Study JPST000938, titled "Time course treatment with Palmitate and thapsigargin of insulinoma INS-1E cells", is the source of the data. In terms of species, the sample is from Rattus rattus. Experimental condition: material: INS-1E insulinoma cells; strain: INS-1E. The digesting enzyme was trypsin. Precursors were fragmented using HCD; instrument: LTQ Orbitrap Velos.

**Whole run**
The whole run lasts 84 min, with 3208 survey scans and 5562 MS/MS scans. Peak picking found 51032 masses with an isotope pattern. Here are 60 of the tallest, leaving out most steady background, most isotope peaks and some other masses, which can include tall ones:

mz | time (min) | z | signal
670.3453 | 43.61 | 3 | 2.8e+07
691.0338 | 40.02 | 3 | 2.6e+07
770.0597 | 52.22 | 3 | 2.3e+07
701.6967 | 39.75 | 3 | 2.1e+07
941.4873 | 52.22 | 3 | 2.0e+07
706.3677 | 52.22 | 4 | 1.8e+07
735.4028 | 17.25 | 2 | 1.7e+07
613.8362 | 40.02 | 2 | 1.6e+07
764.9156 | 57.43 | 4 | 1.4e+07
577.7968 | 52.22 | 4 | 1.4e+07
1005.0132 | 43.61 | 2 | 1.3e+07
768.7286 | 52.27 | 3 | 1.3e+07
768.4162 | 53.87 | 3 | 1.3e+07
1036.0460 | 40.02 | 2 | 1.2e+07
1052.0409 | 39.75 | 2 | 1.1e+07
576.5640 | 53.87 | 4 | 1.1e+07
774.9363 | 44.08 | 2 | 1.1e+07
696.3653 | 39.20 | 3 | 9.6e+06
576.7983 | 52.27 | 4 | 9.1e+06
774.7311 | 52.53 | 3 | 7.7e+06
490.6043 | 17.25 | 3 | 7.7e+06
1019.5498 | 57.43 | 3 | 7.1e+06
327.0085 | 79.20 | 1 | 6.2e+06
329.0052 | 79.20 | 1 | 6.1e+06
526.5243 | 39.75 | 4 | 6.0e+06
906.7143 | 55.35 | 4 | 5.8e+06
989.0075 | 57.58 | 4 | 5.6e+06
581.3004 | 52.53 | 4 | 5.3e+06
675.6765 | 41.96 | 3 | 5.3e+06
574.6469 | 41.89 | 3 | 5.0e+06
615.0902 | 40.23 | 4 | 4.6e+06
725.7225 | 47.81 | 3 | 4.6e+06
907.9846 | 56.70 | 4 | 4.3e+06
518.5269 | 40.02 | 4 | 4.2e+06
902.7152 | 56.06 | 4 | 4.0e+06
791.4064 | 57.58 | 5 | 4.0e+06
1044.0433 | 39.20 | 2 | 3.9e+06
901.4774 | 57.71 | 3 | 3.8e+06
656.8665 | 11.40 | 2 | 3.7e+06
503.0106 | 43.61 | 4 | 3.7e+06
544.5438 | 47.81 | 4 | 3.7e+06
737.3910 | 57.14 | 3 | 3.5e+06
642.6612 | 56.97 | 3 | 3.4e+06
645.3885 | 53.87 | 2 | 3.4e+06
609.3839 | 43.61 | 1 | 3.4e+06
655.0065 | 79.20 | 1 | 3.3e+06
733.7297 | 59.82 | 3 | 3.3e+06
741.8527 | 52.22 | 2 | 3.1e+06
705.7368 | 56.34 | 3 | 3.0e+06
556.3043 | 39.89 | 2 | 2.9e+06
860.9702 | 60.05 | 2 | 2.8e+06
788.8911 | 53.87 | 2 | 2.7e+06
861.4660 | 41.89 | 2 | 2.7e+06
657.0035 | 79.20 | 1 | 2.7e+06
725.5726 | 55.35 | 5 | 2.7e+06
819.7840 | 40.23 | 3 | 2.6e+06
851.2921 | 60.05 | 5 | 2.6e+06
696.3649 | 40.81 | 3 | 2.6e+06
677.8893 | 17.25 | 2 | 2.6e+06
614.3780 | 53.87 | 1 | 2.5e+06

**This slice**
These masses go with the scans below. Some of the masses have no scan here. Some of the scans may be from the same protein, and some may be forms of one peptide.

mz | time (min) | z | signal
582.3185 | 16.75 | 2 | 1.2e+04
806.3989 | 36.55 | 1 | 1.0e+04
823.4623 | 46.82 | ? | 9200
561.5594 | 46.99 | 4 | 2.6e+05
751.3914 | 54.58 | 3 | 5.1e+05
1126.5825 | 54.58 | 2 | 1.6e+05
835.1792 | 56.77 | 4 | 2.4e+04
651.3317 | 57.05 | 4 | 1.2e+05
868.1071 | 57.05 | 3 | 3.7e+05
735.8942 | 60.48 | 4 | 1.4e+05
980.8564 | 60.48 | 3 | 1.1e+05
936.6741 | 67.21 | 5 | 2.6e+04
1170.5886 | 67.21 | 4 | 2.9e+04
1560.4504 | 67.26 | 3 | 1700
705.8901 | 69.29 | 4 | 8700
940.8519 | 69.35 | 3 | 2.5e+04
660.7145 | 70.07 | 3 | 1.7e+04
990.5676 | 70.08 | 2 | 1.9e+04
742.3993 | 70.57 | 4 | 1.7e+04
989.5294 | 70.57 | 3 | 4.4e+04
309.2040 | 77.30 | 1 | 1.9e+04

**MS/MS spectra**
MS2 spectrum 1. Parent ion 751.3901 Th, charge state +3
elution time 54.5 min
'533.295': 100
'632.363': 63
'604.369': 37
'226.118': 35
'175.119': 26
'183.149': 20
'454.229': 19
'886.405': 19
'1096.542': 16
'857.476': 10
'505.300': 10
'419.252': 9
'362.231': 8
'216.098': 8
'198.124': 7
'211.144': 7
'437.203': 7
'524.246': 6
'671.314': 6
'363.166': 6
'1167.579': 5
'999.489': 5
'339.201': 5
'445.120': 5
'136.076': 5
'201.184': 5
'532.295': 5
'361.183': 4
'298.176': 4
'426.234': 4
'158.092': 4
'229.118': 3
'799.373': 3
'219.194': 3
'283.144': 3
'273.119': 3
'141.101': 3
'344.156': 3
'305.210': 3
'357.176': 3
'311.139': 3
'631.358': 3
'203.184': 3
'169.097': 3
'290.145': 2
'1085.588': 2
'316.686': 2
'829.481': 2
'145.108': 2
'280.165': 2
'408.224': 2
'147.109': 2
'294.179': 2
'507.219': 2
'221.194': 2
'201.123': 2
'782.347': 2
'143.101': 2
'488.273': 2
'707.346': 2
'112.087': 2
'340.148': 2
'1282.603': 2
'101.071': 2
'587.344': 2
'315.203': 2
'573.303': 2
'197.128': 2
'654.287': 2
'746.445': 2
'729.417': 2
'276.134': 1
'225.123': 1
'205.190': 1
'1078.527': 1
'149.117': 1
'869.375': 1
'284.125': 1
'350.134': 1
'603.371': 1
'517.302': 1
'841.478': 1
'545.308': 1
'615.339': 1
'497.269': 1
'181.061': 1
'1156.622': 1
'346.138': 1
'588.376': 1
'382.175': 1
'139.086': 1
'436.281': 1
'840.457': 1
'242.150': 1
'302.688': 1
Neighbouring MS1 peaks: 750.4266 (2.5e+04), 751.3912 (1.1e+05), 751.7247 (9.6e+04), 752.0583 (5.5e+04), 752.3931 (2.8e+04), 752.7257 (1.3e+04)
Assignment: (itraq8)-GGNVPQLDAPISQFYADR - secure, 99%
Source protein: Calcium dependent secretion activator (Cadps, A0A8I6B2G7, Rattus norvegicus)
Ion assignments: 101.07: imm(Q), 112.09: imm(R-NH3), 136.08: imm(Y), 141.10: internal AP-CO, 158.09: y1-NH3, 169.10: internal AP, 175.12: y1, 183.15: internal PI-CO, 197.13: internal VP, 198.12: internal PQ-CO, 201.12: internal IS, 211.14: internal PI, 216.10: internal SQ, 226.12: internal PQ, 229.12: internal LD, 242.15: internal QL, 273.12: y2-NH3, 276.13: internal QF, 280.17: internal PIS-H2O, 283.14: internal FY-CO, 284.13: internal DAP, 290.15: y2, 298.18: internal PIS, 305.21: intact tag, 311.14: internal FY, 339.20: internal PQL, 344.16: y3-NH3, 350.13: internal YAD, 357.18: internal QLD, 361.18: y3, 362.23: b1, 363.17: internal SQF, 382.18: internal FYA, 419.25: b2, 426.23: internal PISQ, 454.23: internal PQLD, 505.30: a3, 507.22: y4-NH3, 524.25: y4, 533.30: b3, 573.30: internal PISQF, 604.37: a4, 615.34: b4-NH3, 632.36: b4, 654.29: y5-NH3, 671.31: y5, 729.42: b5, 782.35: y6-NH3, 799.37: y6, 829.48: a6, 840.46: b6-NH3, 857.48: b6, 869.38: y7-NH3, 886.41: y7, 999.49: y8, 1078.53: y9-H2O, 1085.59: b8, 1096.54: y9, 1156.62: b9, 1167.58: y10, 1282.60: y11

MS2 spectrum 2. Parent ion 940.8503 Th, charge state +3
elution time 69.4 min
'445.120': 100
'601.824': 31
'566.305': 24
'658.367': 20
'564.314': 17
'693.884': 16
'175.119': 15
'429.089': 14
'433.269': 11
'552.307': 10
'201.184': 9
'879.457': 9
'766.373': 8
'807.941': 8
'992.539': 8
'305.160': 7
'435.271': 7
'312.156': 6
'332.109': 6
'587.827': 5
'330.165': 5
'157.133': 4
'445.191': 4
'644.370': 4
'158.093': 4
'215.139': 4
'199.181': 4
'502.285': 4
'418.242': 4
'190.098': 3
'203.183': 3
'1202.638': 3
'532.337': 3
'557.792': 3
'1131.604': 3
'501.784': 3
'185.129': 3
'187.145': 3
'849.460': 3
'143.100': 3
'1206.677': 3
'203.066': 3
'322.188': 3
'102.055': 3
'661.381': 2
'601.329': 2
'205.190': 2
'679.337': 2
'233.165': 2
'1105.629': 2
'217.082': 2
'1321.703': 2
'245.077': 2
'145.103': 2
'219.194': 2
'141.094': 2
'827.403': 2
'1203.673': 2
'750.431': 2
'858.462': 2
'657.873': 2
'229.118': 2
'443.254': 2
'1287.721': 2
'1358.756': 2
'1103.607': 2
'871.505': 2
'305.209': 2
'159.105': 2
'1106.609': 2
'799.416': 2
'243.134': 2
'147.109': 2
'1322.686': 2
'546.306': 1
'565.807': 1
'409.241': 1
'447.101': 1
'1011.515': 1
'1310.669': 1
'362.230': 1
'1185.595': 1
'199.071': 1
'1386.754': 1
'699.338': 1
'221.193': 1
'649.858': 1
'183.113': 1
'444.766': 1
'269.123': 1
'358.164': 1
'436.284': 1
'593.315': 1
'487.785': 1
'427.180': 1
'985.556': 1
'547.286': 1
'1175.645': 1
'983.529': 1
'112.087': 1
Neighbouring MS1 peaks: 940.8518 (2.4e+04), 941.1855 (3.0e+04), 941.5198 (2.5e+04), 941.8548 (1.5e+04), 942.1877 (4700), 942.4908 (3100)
Assignment: (itraq8)-QVERANEALAIDTLLISDELFR - secure, 99%
Source protein: Protein pelota homolog (Pelo, Q5XIP1, Rattus norvegicus)
Ion assignments: 102.06: imm(E), 112.09: imm(R-NH3), 157.13: internal AL-CO, 158.09: y1-NH3, 175.12: y1, 185.13: internal AL, 187.15: internal TL-CO, 199.07: internal DT-H2O, 203.07: internal SD, 215.14: internal TL, 217.08: internal DT, 229.12: internal VE, 243.13: internal EL, 245.08: internal DE, 305.16: y2-NH3, 305.21: intact tag, 312.16: internal IDT-H2O, 322.19: y2, 330.17: internal IDT, 332.11: internal SDE, 358.16: internal DEL, 409.24: b4^2, 418.24: y3-NH3, 433.27: b1, 435.27: y3, 443.25: internal IDTL, 444.77: b5^2, 445.19: internal ISDE, 501.78: b6^2, 502.29: b6^2 M+1, 532.34: b2, 546.31: y4-H2O, 547.29: y4-NH3, 557.79: b7-NH3^2, 564.31: y4, 566.31: b7^2, 593.32: b8-NH3^2, 601.82: b8^2, 649.86: b9-NH3^2, 658.37: b9^2, 661.38: b3, 679.34: y5, 693.88: b10^2, 750.43: b11^2, 766.37: y6, 807.94: b12^2, 849.46: b13-H2O^2, 858.46: b13^2, 879.46: y7, 992.54: y8, 1103.61: a7, 1105.63: y9, 1131.60: b7, 1202.64: b8, 1206.68: y10, 1321.70: y11, 1322.69: y11 M+1, 1358.76: a10, 1386.75: b10

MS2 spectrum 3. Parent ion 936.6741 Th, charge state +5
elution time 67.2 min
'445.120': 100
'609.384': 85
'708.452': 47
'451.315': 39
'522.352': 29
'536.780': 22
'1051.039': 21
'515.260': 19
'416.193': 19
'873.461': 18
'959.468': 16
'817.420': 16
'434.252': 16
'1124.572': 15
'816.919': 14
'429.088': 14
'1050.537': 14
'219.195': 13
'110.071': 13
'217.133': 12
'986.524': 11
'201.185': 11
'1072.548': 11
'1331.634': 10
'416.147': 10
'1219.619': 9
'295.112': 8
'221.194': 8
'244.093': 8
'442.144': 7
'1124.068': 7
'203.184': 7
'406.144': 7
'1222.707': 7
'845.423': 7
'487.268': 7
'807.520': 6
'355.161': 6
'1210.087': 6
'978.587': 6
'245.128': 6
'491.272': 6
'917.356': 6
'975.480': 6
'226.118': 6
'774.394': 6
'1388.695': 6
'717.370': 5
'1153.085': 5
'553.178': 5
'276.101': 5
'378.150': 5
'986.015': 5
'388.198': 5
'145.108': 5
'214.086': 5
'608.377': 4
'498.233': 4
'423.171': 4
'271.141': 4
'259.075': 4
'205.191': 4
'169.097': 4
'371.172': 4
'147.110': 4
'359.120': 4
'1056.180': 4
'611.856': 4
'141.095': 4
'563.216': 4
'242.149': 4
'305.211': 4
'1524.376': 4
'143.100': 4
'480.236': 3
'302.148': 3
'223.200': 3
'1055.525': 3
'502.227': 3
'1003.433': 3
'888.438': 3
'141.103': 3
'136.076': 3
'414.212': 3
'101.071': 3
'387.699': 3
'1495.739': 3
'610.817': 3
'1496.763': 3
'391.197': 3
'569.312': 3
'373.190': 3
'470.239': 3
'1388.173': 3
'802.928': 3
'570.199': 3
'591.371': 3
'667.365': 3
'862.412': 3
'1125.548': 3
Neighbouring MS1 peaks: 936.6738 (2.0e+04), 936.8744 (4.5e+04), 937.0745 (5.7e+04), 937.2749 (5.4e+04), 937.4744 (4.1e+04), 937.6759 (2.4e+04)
Assignment: (itraq8)-EGPEGANLFIYHLPQEFGDQDLLQM(ox)FM(ox)PFGNVVSAK(itraq8) - secure, 99%
Source protein: CUGBP Elav-like family member 1 (Celf1, Q4QQT3, Rattus norvegicus)
Ion assignments: 101.07: imm(Q), 110.07: imm(H), 136.08: imm(Y), 217.13: internal PF-CO, 226.12: internal PQ, 242.15: internal LQ, 244.09: internal DQ, 245.13: internal PF, 271.14: internal GNV, 276.10: internal QM(ox), 295.11: internal M(ox)F, 302.15: internal PFG, 305.21: intact tag, 355.16: internal PQE, 359.12: internal DQD, 414.21: internal IYH, 416.19: internal PFGN, 423.17: internal QM(ox)F, 434.25: b1, 442.14: internal M(ox)FM(ox), 451.32: y1, 491.27: b2, 502.23: internal PQEF, 515.26: internal PFGNV, 522.35: y2, 570.20: internal QM(ox)FM(ox), 591.37: y3-H2O, 609.38: y3, 611.86: y9^2, 708.45: y4, 717.37: b4, 774.39: b5, 807.52: y5, 816.92: b12^2, 817.42: a6, 845.42: b6, 873.46: b13^2, 959.47: b7, 978.59: y7, 986.02: b15^2, 1050.54: b16^2, 1051.04: b16^2 M+1, 1055.53: b8-NH3, 1072.55: b8, 1124.07: b17^2, 1124.57: b17^2 M+1, 1210.09: b19^2, 1219.62: b9, 1222.71: y9, 1331.63: b21^2, 1388.17: b22^2, 1388.70: b22^2 M+1, 1495.74: b11, 1496.76: b11 M+1

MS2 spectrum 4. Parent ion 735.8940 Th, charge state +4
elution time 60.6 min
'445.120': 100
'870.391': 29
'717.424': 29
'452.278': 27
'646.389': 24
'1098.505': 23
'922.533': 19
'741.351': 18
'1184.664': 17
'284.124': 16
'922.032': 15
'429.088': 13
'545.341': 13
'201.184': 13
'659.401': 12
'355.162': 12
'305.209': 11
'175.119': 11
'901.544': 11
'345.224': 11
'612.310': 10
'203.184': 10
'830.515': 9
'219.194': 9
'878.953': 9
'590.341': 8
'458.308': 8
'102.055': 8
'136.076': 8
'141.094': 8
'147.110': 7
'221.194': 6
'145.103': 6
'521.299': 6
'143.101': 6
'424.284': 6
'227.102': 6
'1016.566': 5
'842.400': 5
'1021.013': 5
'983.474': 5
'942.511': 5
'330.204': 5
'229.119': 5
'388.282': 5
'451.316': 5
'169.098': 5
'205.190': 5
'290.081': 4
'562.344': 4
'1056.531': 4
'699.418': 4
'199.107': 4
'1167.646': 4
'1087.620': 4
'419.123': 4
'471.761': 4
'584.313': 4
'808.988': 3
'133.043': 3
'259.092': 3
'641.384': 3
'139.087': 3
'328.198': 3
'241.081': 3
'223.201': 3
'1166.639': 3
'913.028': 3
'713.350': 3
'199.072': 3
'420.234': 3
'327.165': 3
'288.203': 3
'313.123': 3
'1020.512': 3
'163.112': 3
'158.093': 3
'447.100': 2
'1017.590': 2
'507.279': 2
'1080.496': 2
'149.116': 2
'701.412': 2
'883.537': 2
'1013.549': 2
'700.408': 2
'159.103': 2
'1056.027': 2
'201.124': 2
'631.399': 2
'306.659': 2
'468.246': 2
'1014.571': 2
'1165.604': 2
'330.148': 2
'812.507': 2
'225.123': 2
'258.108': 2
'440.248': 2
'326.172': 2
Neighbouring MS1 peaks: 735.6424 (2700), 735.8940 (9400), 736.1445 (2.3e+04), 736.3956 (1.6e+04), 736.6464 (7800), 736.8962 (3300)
Assignment: (itraq8)-FC(cam)EELDPEK(itraq8)PADALATSLGLR - secure, 99%
Source protein: Histone PARylation factor 1 (Hpf1, A0A8I6AFC5, Rattus norvegicus)
Ion assignments: 102.06: imm(E), 133.04: imm(C(cam)), 158.09: y1-NH3, 169.10: internal PA, 175.12: y1, 199.11: internal PE-CO, 201.12: internal SL, 227.10: internal PE, 229.12: internal LD, 241.08: internal EE-H2O, 258.11: internal ADA, 259.09: internal EE, 284.12: internal PAD, 288.20: y2, 290.08: internal C(cam)E, 305.21: intact tag, 326.17: internal LDP, 328.20: y3-NH3, 345.22: y3, 355.16: internal PADA, 419.12: internal C(cam)EE, 424.28: a1, 452.28: b1, 458.31: y4, 468.25: internal PADAL, 545.34: y5, 562.34: internal EK(itraq8), 584.31: a2, 612.31: b2, 641.38: internal PEK(itraq8)-H2O, 646.39: y6, 659.40: internal PEK(itraq8), 699.42: y7-H2O, 700.41: y7-NH3, 713.35: a3, 717.42: y7, 741.35: b3, 808.99: y13^2, 812.51: y8-H2O, 830.52: y8, 842.40: a4, 870.39: b4, 878.95: b9^2, 883.54: y9-H2O, 901.54: y9, 913.03: y15-H2O^2, 922.03: y15^2, 922.53: y15^2 M+1, 942.51: internal PEK(itraq8)PAD, 983.47: b5, 1016.57: y10, 1020.51: b12^2, 1021.01: b12^2 M+1, 1056.03: b13^2, 1056.53: b13^2 M+1, 1080.50: b6-H2O, 1087.62: y11, 1098.51: b6, 1166.64: y12-H2O, 1167.65: y12-NH3, 1184.66: y12

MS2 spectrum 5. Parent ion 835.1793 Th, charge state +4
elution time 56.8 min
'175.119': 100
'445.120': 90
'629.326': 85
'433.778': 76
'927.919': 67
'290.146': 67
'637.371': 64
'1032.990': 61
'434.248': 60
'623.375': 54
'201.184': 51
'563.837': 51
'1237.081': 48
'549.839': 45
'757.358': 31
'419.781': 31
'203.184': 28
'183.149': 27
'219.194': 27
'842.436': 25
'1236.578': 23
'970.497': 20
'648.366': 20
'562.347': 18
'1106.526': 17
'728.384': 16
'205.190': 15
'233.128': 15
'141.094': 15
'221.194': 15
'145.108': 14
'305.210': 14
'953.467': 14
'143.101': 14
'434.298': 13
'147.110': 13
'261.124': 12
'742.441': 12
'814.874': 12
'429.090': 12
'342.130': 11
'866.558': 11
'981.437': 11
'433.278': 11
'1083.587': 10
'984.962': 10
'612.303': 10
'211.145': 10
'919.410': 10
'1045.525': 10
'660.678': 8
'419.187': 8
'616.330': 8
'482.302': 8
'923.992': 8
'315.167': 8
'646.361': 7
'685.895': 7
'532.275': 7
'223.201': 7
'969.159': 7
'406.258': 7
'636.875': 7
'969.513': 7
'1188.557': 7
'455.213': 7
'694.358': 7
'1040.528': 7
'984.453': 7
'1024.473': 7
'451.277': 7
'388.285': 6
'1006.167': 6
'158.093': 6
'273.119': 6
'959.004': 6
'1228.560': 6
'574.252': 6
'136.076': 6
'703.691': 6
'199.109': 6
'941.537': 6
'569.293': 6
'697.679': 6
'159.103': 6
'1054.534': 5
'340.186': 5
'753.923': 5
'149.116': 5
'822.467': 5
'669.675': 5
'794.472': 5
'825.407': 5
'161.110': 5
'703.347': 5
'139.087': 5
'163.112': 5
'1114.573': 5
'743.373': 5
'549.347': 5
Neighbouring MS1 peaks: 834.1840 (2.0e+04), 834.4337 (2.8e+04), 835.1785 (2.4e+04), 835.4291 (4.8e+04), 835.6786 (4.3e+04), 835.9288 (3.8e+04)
Assignment: (itraq8)-EK(itraq8)PYFPIPEDC(cam)TFIQNVPLEDR plus a sodium ion in place of a proton (+21.982 Da), site not determined - probable, 90%
Source protein: Heterogeneous nuclear ribonucleoprotein U (Hnrnpu, Q6IMY8, Rattus norvegicus)
Ion assignments: 136.08: imm(Y), 158.09: y1-NH3, 175.12: y1, 183.15: internal PI-CO, 211.15: internal PI, 233.13: internal PY-CO, 261.12: internal PY, 273.12: y2-NH3, 290.15: y2, 305.21: intact tag, 315.17: y5^2, 340.19: internal IPE, 406.26: a1, 419.19: y3, 433.78: b2^2, 434.25: b1, 455.21: internal PLED, 482.30: b3^2, 532.28: y4, 563.84: b4^2, 574.25: internal PIPED(na), 612.30: y5-NH3, 629.33: y5, 637.37: b5^2, 685.90: b6^2, 728.38: y6, 742.44: b7^2, 814.87: y13^2, 825.41: y7-NH3, 842.44: y7, 866.56: b2, 919.41: y15-NH3^2, 923.99: b10^2, 927.92: y15^2, 953.47: y8-NH3, 970.50: y8, 984.45: y16^2, 984.96: y16^2 M+1, 1024.47: y17-NH3^2, 1032.99: y17^2, 1045.53: b12-H2O^2, 1054.53: b12^2, 1083.59: y9, 1106.53: y18^2, 1236.58: y20^2, 1237.08: y20^2 M+1

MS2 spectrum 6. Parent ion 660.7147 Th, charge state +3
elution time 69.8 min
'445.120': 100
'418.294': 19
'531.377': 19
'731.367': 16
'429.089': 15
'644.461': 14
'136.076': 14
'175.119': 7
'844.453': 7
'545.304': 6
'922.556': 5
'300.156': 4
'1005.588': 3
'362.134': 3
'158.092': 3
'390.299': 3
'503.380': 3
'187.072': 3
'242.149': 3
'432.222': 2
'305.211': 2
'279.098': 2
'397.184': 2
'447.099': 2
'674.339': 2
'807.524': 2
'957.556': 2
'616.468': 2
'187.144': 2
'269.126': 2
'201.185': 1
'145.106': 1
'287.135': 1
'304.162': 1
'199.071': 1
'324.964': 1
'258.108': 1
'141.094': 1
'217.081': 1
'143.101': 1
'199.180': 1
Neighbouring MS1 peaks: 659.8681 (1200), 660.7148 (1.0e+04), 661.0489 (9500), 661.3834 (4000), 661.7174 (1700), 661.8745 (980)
Assignment: (itraq8)-LLLYDTLLGELQER - secure, 99%
Source protein: Breast cancer metastasis-suppressor 1 homolog (Brms1, Q5M7T3, Rattus norvegicus)
Ion assignments: 136.08: imm(Y), 158.09: y1-NH3, 175.12: y1, 187.07: internal GE, 199.07: internal DT-H2O, 217.08: internal DT, 242.15: internal LQ, 258.11: internal QE, 279.10: internal YD, 287.14: y2-NH3, 300.16: internal LGE, 304.16: y2, 305.21: intact tag, 390.30: a1, 418.29: b1, 432.22: y3, 503.38: a2, 531.38: b2, 545.30: y4, 616.47: a3, 644.46: b3, 674.34: y5, 731.37: y6, 807.52: b4, 844.45: y7, 922.56: b5, 957.56: y8, 1005.59: b6-H2O

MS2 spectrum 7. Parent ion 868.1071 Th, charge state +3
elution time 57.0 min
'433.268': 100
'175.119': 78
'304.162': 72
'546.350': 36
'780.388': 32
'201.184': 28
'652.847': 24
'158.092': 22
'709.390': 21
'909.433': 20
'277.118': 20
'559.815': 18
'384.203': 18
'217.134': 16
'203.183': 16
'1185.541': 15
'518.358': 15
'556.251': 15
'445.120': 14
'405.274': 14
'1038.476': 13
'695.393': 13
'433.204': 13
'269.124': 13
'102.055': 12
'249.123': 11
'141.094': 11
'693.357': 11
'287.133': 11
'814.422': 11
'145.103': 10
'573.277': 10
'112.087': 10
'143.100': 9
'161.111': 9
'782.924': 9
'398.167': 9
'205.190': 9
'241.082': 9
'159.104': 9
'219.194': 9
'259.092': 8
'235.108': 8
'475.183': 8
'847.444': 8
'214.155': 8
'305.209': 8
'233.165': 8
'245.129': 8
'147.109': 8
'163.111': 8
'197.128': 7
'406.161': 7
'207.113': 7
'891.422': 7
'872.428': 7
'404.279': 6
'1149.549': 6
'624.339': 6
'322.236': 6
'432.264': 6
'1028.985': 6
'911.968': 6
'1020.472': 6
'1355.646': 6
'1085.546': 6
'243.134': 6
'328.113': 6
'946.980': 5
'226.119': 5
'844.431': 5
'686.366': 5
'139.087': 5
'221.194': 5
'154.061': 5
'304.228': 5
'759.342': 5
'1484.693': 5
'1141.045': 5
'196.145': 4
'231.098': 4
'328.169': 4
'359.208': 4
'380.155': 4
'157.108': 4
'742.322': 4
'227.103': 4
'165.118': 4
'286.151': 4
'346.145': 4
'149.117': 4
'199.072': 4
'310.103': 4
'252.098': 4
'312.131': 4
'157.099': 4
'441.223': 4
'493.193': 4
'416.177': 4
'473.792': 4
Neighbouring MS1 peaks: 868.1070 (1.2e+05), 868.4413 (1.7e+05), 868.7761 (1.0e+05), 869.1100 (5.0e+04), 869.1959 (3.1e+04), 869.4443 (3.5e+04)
Assignment: (itraq8)-QLPFRGDEGIFEESFIEER - secure, 99%
Source protein: RCG36369, isoform CRA_b (rCG_36369, A6IQ98, Rattus norvegicus)
Ion assignments: 102.06: imm(E), 112.09: imm(R-NH3), 157.11: y1-H2O, 158.09: y1-NH3, 175.12: y1, 207.11: internal SF-CO, 217.13: internal PF-CO, 231.10: internal EE-CO, 235.11: internal SF, 241.08: internal EE-H2O, 243.13: internal IE, 245.13: internal PF, 249.12: internal FE-CO, 259.09: internal EE, 277.12: internal FE, 286.15: y2-H2O, 287.13: y2-NH3, 304.16: y2, 305.21: intact tag, 405.27: a1, 406.16: internal FEE, 416.18: y3-NH3, 433.20: y3, 433.27: b1, 473.79: b5^2, 493.19: internal FEES, 518.36: a2, 546.35: b2, 559.82: b7^2, 573.28: internal PFRGD, 624.34: b8^2, 652.85: b9^2, 693.36: y5, 709.39: b10^2, 780.39: y6, 782.92: b11^2, 847.44: b12^2, 891.42: y7-H2O, 909.43: y7, 911.97: b13^2, 1038.48: y8, 1185.54: y9, 1355.65: y11, 1484.69: y12

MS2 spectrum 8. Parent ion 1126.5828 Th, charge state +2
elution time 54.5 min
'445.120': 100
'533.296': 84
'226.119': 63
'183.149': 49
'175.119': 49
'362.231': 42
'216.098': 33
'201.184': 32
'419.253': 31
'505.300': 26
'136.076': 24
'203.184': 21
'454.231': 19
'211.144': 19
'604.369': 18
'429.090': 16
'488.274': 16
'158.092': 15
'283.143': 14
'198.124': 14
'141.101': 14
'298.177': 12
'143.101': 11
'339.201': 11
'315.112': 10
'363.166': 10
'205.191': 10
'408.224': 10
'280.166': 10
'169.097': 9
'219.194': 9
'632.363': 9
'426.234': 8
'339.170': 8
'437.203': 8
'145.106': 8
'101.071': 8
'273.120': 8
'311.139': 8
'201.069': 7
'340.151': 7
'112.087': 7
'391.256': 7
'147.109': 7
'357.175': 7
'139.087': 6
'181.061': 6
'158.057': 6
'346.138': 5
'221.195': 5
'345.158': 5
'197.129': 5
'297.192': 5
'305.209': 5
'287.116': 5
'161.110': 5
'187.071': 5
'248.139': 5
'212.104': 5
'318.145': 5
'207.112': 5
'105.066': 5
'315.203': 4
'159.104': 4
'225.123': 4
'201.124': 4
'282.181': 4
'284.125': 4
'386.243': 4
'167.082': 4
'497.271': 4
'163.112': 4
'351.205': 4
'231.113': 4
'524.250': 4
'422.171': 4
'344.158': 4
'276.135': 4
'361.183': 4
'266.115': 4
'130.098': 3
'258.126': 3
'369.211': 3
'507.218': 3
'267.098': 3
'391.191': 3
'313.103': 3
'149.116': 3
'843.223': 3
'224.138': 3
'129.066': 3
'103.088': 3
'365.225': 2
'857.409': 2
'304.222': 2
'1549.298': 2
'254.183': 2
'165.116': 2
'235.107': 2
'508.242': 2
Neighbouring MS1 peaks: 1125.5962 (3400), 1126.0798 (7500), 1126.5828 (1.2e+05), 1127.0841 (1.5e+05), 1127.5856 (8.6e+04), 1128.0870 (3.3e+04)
Same neutral mass as scan 1, at another charge and at about the same time. Shared peaks include that scan's b1, b2, b3, b4, y1, y3 and y4.
Assignment: (itraq8)-GGNVPQLDAPISQFYADR - probable, 90%
Source protein: Calcium dependent secretion activator (Cadps, A0A8I6B2G7, Rattus norvegicus)
Ion assignments: 101.07: imm(Q), 112.09: imm(R-NH3), 136.08: imm(Y), 158.09: y1-NH3, 175.12: y1, 273.12: y2-NH3, 280.17: internal PIS-H2O, 282.18: internal API, 284.13: internal DAP, 298.18: internal PIS, 305.21: intact tag, 339.20: internal PQL, 344.16: y3-NH3, 345.16: internal SQF-H2O, 357.18: internal QLD, 361.18: y3, 362.23: b1, 363.17: internal SQF, 369.21: internal APIS, 391.26: a2, 419.25: b2, 426.23: internal PISQ, 454.23: internal PQLD, 505.30: a3, 507.22: y4-NH3, 524.25: y4, 533.30: b3, 604.37: a4, 632.36: b4

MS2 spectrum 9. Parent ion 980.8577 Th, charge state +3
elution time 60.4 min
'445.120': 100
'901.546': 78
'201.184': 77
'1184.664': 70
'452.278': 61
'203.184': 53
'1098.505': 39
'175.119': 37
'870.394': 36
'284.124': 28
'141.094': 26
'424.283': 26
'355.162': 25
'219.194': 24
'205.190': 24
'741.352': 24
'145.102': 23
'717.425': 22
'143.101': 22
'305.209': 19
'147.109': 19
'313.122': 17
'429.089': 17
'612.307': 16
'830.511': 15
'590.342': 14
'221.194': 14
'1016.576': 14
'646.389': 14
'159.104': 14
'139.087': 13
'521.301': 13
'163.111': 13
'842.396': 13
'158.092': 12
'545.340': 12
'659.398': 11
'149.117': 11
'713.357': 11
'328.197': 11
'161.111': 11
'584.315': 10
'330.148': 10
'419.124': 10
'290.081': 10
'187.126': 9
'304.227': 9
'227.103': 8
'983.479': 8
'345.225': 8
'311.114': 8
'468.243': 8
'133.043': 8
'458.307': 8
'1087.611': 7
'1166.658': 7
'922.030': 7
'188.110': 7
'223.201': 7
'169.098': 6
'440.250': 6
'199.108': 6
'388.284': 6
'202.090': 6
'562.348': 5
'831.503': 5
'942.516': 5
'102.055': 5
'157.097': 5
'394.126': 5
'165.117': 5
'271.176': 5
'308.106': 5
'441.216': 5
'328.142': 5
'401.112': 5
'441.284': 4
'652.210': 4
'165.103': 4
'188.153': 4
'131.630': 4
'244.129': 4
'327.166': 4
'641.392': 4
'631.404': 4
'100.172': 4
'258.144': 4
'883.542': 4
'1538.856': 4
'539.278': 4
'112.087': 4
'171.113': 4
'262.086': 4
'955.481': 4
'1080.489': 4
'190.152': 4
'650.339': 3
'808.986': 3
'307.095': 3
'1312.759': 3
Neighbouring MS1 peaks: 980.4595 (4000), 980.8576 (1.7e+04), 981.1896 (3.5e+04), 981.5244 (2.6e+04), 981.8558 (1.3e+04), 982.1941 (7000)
Same neutral mass as scan 4, in a different charge state and at about the same time. The peaks in common include that scan's y7, y8, y9, y10, y11, y12, y13^2 and y15^2.
Assignment: (itraq8)-FC(cam)EELDPEK(itraq8)PADALATSLGLR - secure, 99%
Source protein: Histone PARylation factor 1 (Hpf1, A0A8I6AFC5, Rattus norvegicus)
Ion assignments: 102.06: imm(E), 112.09: imm(R-NH3), 133.04: imm(C(cam)), 158.09: y1-NH3, 175.12: y1, 258.14: internal SLG, 271.18: y2-NH3, 284.12: internal PAD, 305.21: intact tag, 328.20: y3-NH3, 345.23: y3, 355.16: internal PADA, 401.11: internal C(cam)EE-H2O, 419.12: internal C(cam)EE, 424.28: a1, 441.28: y4-NH3, 452.28: b1, 458.31: y4, 468.24: internal PADAL, 539.28: internal PADALA, 545.34: y5, 584.32: a2, 612.31: b2, 641.39: internal PEK(itraq8)-H2O, 646.39: y6, 659.40: internal PEK(itraq8), 713.36: a3, 717.43: y7, 741.35: b3, 808.99: y13^2, 830.51: y8, 831.50: y8 M+1, 842.40: a4, 870.39: b4, 883.54: y9-H2O, 901.55: y9, 922.03: y15^2, 942.52: internal PEK(itraq8)PAD, 955.48: a5, 983.48: b5, 1016.58: y10, 1080.49: b6-H2O, 1087.61: y11, 1098.51: b6, 1166.66: y12-H2O, 1184.66: y12

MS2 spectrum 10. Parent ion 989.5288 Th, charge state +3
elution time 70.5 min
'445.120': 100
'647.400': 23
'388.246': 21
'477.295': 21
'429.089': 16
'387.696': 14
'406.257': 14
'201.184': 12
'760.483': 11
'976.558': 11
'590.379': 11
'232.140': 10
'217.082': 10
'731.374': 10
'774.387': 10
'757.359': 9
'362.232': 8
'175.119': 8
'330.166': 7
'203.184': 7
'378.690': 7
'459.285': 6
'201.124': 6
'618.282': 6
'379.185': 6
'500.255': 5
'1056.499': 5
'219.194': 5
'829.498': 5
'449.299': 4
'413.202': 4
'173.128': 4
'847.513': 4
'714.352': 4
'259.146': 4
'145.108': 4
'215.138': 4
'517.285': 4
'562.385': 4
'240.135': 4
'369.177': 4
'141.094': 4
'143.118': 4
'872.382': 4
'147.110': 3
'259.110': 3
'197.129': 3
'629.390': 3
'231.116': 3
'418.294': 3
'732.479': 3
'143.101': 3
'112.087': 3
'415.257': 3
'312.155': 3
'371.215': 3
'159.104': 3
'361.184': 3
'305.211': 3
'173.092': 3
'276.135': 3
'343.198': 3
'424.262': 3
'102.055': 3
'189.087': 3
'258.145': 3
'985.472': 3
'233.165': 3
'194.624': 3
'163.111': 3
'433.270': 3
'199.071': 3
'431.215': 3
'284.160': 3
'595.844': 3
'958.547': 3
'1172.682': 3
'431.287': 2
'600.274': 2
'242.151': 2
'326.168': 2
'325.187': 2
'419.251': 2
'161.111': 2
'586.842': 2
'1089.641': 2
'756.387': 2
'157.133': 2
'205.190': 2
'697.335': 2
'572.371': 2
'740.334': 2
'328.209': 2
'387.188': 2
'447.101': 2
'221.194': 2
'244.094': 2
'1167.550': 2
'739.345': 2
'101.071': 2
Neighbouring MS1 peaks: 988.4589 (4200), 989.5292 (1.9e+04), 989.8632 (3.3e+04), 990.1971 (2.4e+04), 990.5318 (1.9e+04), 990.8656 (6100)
Assignment: (itraq8)-TALGISELTVTDLFQAIDQEERGR - secure, 99%
Source protein: Lysophosphatidylcholine acyltransferase 1 (Lpcat1, Q1HAQ0, Rattus norvegicus)
Ion assignments: 101.07: imm(Q), 102.06: imm(E), 112.09: imm(R-NH3), 173.13: internal IS-CO, 175.12: y1, 189.09: internal SE-CO, 194.62: y3^2, 197.13: internal LT-H2O, 199.07: internal SE-H2O, 201.12: internal IS, 215.14: internal LT, 217.08: internal SE, 232.14: y2, 240.14: internal GIS-H2O, 242.15: internal ALG, 244.09: internal DQ, 258.15: internal GIS, 259.15: y4^2, 276.14: internal FQ, 305.21: intact tag, 312.16: internal ISE-H2O, 330.17: internal ISE, 371.22: y3-NH3, 378.69: y6-H2O^2, 379.19: y6-NH3^2, 387.19: internal GISE, 387.70: y6^2, 388.25: y3, 406.26: b1, 415.26: internal LTVT, 431.22: internal SELT, 449.30: a2, 459.29: b2-H2O, 477.30: b2, 500.26: y4-NH3, 517.29: y4, 562.39: a3, 572.37: b3-H2O, 590.38: b3, 629.39: b4-H2O, 647.40: b4, 731.37: y12^2, 756.39: y6-H2O, 757.36: y6-NH3, 760.48: b5, 774.39: y6, 829.50: b6-H2O, 847.51: b6, 872.38: y7-NH3, 958.55: b7-H2O, 976.56: b7, 985.47: y8-NH3, 1056.50: y9-NH3, 1089.64: b8, 1172.68: b9-H2O

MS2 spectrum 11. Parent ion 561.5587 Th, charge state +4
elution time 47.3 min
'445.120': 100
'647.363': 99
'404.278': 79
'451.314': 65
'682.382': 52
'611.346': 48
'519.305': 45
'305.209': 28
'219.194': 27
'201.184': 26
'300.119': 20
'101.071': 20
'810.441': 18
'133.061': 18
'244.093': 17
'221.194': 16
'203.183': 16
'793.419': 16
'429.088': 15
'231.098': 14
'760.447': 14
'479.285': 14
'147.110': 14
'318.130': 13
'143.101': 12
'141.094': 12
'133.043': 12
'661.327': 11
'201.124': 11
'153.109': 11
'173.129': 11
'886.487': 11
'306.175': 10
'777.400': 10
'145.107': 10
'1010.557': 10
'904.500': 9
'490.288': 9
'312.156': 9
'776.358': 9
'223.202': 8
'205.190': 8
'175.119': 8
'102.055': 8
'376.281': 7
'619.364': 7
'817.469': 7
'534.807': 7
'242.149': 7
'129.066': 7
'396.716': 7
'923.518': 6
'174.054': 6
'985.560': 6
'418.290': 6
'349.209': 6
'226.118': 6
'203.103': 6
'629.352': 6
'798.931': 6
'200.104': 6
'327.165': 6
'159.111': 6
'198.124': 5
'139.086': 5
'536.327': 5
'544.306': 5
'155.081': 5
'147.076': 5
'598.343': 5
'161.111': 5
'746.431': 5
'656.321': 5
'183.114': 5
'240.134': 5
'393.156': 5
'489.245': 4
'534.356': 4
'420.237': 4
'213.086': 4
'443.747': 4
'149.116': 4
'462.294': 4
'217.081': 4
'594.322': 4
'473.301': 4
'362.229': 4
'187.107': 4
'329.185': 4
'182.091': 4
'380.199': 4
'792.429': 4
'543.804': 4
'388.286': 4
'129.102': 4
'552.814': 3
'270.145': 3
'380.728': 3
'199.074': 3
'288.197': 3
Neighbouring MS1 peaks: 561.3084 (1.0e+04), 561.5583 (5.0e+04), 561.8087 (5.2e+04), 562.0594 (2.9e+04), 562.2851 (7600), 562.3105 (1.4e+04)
Assignment: (itraq8)-VN(deam)QIGSVTESLQAC(cam)K(itraq8) - favoured, 75%; (itraq8)-VN(deam)QIGSVTESIQAC(cam)K(itraq8) - outside chance, 25%
Mass alone cannot separate the I and L versions.
Source protein: Alpha-enolase (Eno1, P04764, Rattus norvegicus) (or a close relative)
Ion assignments under the best match: 101.07: imm(Q), 102.06: imm(E), 133.04: imm(C(cam)), 159.11: internal SV-CO, 173.13: internal VT-CO, 183.11: internal VT-H2O, 187.11: internal SV, 199.07: internal ES-H2O, 200.10: internal QA, 201.12: internal VT, 203.10: internal TE-CO, 213.09: internal TE-H2O, 217.08: internal ES, 231.10: internal TE, 242.15: internal QI, 244.09: internal N(deam)Q, 300.12: internal TES-H2O, 305.21: intact tag, 306.18: y2^2, 318.13: internal TES, 329.19: internal SLQ, 376.28: a1, 404.28: b1, 451.31: y1, 519.31: b2, 594.32: y2-NH3, 611.35: y2, 619.36: a3, 629.35: b3-H2O, 647.36: b3, 682.38: y3, 760.45: b4, 792.43: y4-H2O, 793.42: y4-NH3, 798.93: y12^2, 810.44: y4, 817.47: b5, 886.49: b6-H2O, 904.50: b6, 923.52: y5, 985.56: b7-H2O, 1010.56: y6

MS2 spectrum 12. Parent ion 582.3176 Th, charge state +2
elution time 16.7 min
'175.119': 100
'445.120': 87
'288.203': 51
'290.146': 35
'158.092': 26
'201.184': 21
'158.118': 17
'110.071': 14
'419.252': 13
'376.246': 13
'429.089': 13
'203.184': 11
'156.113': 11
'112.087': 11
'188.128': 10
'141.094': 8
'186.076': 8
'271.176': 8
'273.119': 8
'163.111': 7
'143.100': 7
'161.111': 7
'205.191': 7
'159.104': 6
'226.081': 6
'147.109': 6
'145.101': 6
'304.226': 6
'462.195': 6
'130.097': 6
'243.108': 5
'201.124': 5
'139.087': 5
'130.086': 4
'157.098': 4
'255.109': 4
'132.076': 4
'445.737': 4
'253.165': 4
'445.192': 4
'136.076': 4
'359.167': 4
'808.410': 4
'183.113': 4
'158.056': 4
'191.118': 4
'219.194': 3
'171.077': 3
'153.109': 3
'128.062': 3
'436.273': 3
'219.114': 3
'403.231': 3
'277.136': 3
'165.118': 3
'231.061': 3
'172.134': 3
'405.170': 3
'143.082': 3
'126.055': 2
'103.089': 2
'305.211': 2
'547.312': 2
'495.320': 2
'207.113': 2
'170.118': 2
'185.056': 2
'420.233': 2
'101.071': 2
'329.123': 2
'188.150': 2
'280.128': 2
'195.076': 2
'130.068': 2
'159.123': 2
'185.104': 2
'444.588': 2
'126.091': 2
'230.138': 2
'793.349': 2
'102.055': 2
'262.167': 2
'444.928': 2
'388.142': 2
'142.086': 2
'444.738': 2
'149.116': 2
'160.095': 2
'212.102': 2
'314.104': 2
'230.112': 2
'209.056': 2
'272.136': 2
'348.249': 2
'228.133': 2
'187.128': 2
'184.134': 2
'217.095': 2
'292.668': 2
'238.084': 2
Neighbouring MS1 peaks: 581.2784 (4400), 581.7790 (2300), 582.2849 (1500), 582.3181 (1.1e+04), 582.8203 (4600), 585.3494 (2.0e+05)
Assignment: no confident match

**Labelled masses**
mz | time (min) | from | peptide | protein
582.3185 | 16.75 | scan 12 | unknown | -
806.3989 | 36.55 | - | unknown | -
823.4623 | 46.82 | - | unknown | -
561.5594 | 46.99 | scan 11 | (itraq8)-VN(deam)QIGSVTESLQAC(cam)K(itraq8) (I or L uncertain) | Eno1 (or a close relative)
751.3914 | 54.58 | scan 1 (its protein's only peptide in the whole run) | (itraq8)-GGNVPQLDAPISQFYADR | Cadps (rests on one peptide)
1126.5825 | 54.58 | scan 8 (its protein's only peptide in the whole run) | (itraq8)-GGNVPQLDAPISQFYADR | Cadps (rests on one peptide)
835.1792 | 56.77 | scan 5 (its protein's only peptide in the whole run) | (itraq8)-EK(itraq8)PYFPIPEDC(cam)TFIQNVPLEDR + a sodium ion in place of a proton (+21.982 Da) (site open) | Hnrnpu (rests on one peptide)
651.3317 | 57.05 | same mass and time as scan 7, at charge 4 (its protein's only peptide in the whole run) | (itraq8)-QLPFRGDEGIFEESFIEER | RCG36369, isoform CRA_b (A6IQ98) (rests on one peptide)
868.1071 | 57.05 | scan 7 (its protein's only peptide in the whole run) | (itraq8)-QLPFRGDEGIFEESFIEER | RCG36369, isoform CRA_b (A6IQ98) (rests on one peptide)
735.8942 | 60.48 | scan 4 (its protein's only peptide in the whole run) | (itraq8)-FC(cam)EELDPEK(itraq8)PADALATSLGLR | Hpf1 (rests on one peptide)
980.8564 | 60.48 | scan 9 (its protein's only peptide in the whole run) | (itraq8)-FC(cam)EELDPEK(itraq8)PADALATSLGLR | Hpf1 (rests on one peptide)
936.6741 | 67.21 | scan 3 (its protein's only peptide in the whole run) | (itraq8)-EGPEGANLFIYHLPQEFGDQDLLQM(ox)FM(ox)PFGNVVSAK(itraq8) | Celf1 (rests on one peptide)
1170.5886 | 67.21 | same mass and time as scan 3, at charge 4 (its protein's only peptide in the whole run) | (itraq8)-EGPEGANLFIYHLPQEFGDQDLLQM(ox)FM(ox)PFGNVVSAK(itraq8) | Celf1 (rests on one peptide)
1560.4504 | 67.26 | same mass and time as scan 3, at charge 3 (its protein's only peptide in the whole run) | (itraq8)-EGPEGANLFIYHLPQEFGDQDLLQM(ox)FM(ox)PFGNVVSAK(itraq8) | Celf1 (rests on one peptide)
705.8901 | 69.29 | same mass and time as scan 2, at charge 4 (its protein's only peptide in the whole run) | (itraq8)-QVERANEALAIDTLLISDELFR | Pelo (rests on one peptide)
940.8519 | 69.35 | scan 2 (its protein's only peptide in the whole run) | (itraq8)-QVERANEALAIDTLLISDELFR | Pelo (rests on one peptide)
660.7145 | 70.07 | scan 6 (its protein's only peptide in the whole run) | (itraq8)-LLLYDTLLGELQER | Brms1 (rests on one peptide)
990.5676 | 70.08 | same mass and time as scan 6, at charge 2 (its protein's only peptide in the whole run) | (itraq8)-LLLYDTLLGELQER | Brms1 (rests on one peptide)
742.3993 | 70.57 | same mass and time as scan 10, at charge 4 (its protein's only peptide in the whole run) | (itraq8)-TALGISELTVTDLFQAIDQEERGR | Lpcat1 (rests on one peptide)
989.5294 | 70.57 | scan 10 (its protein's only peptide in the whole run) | (itraq8)-TALGISELTVTDLFQAIDQEERGR | Lpcat1 (rests on one peptide)
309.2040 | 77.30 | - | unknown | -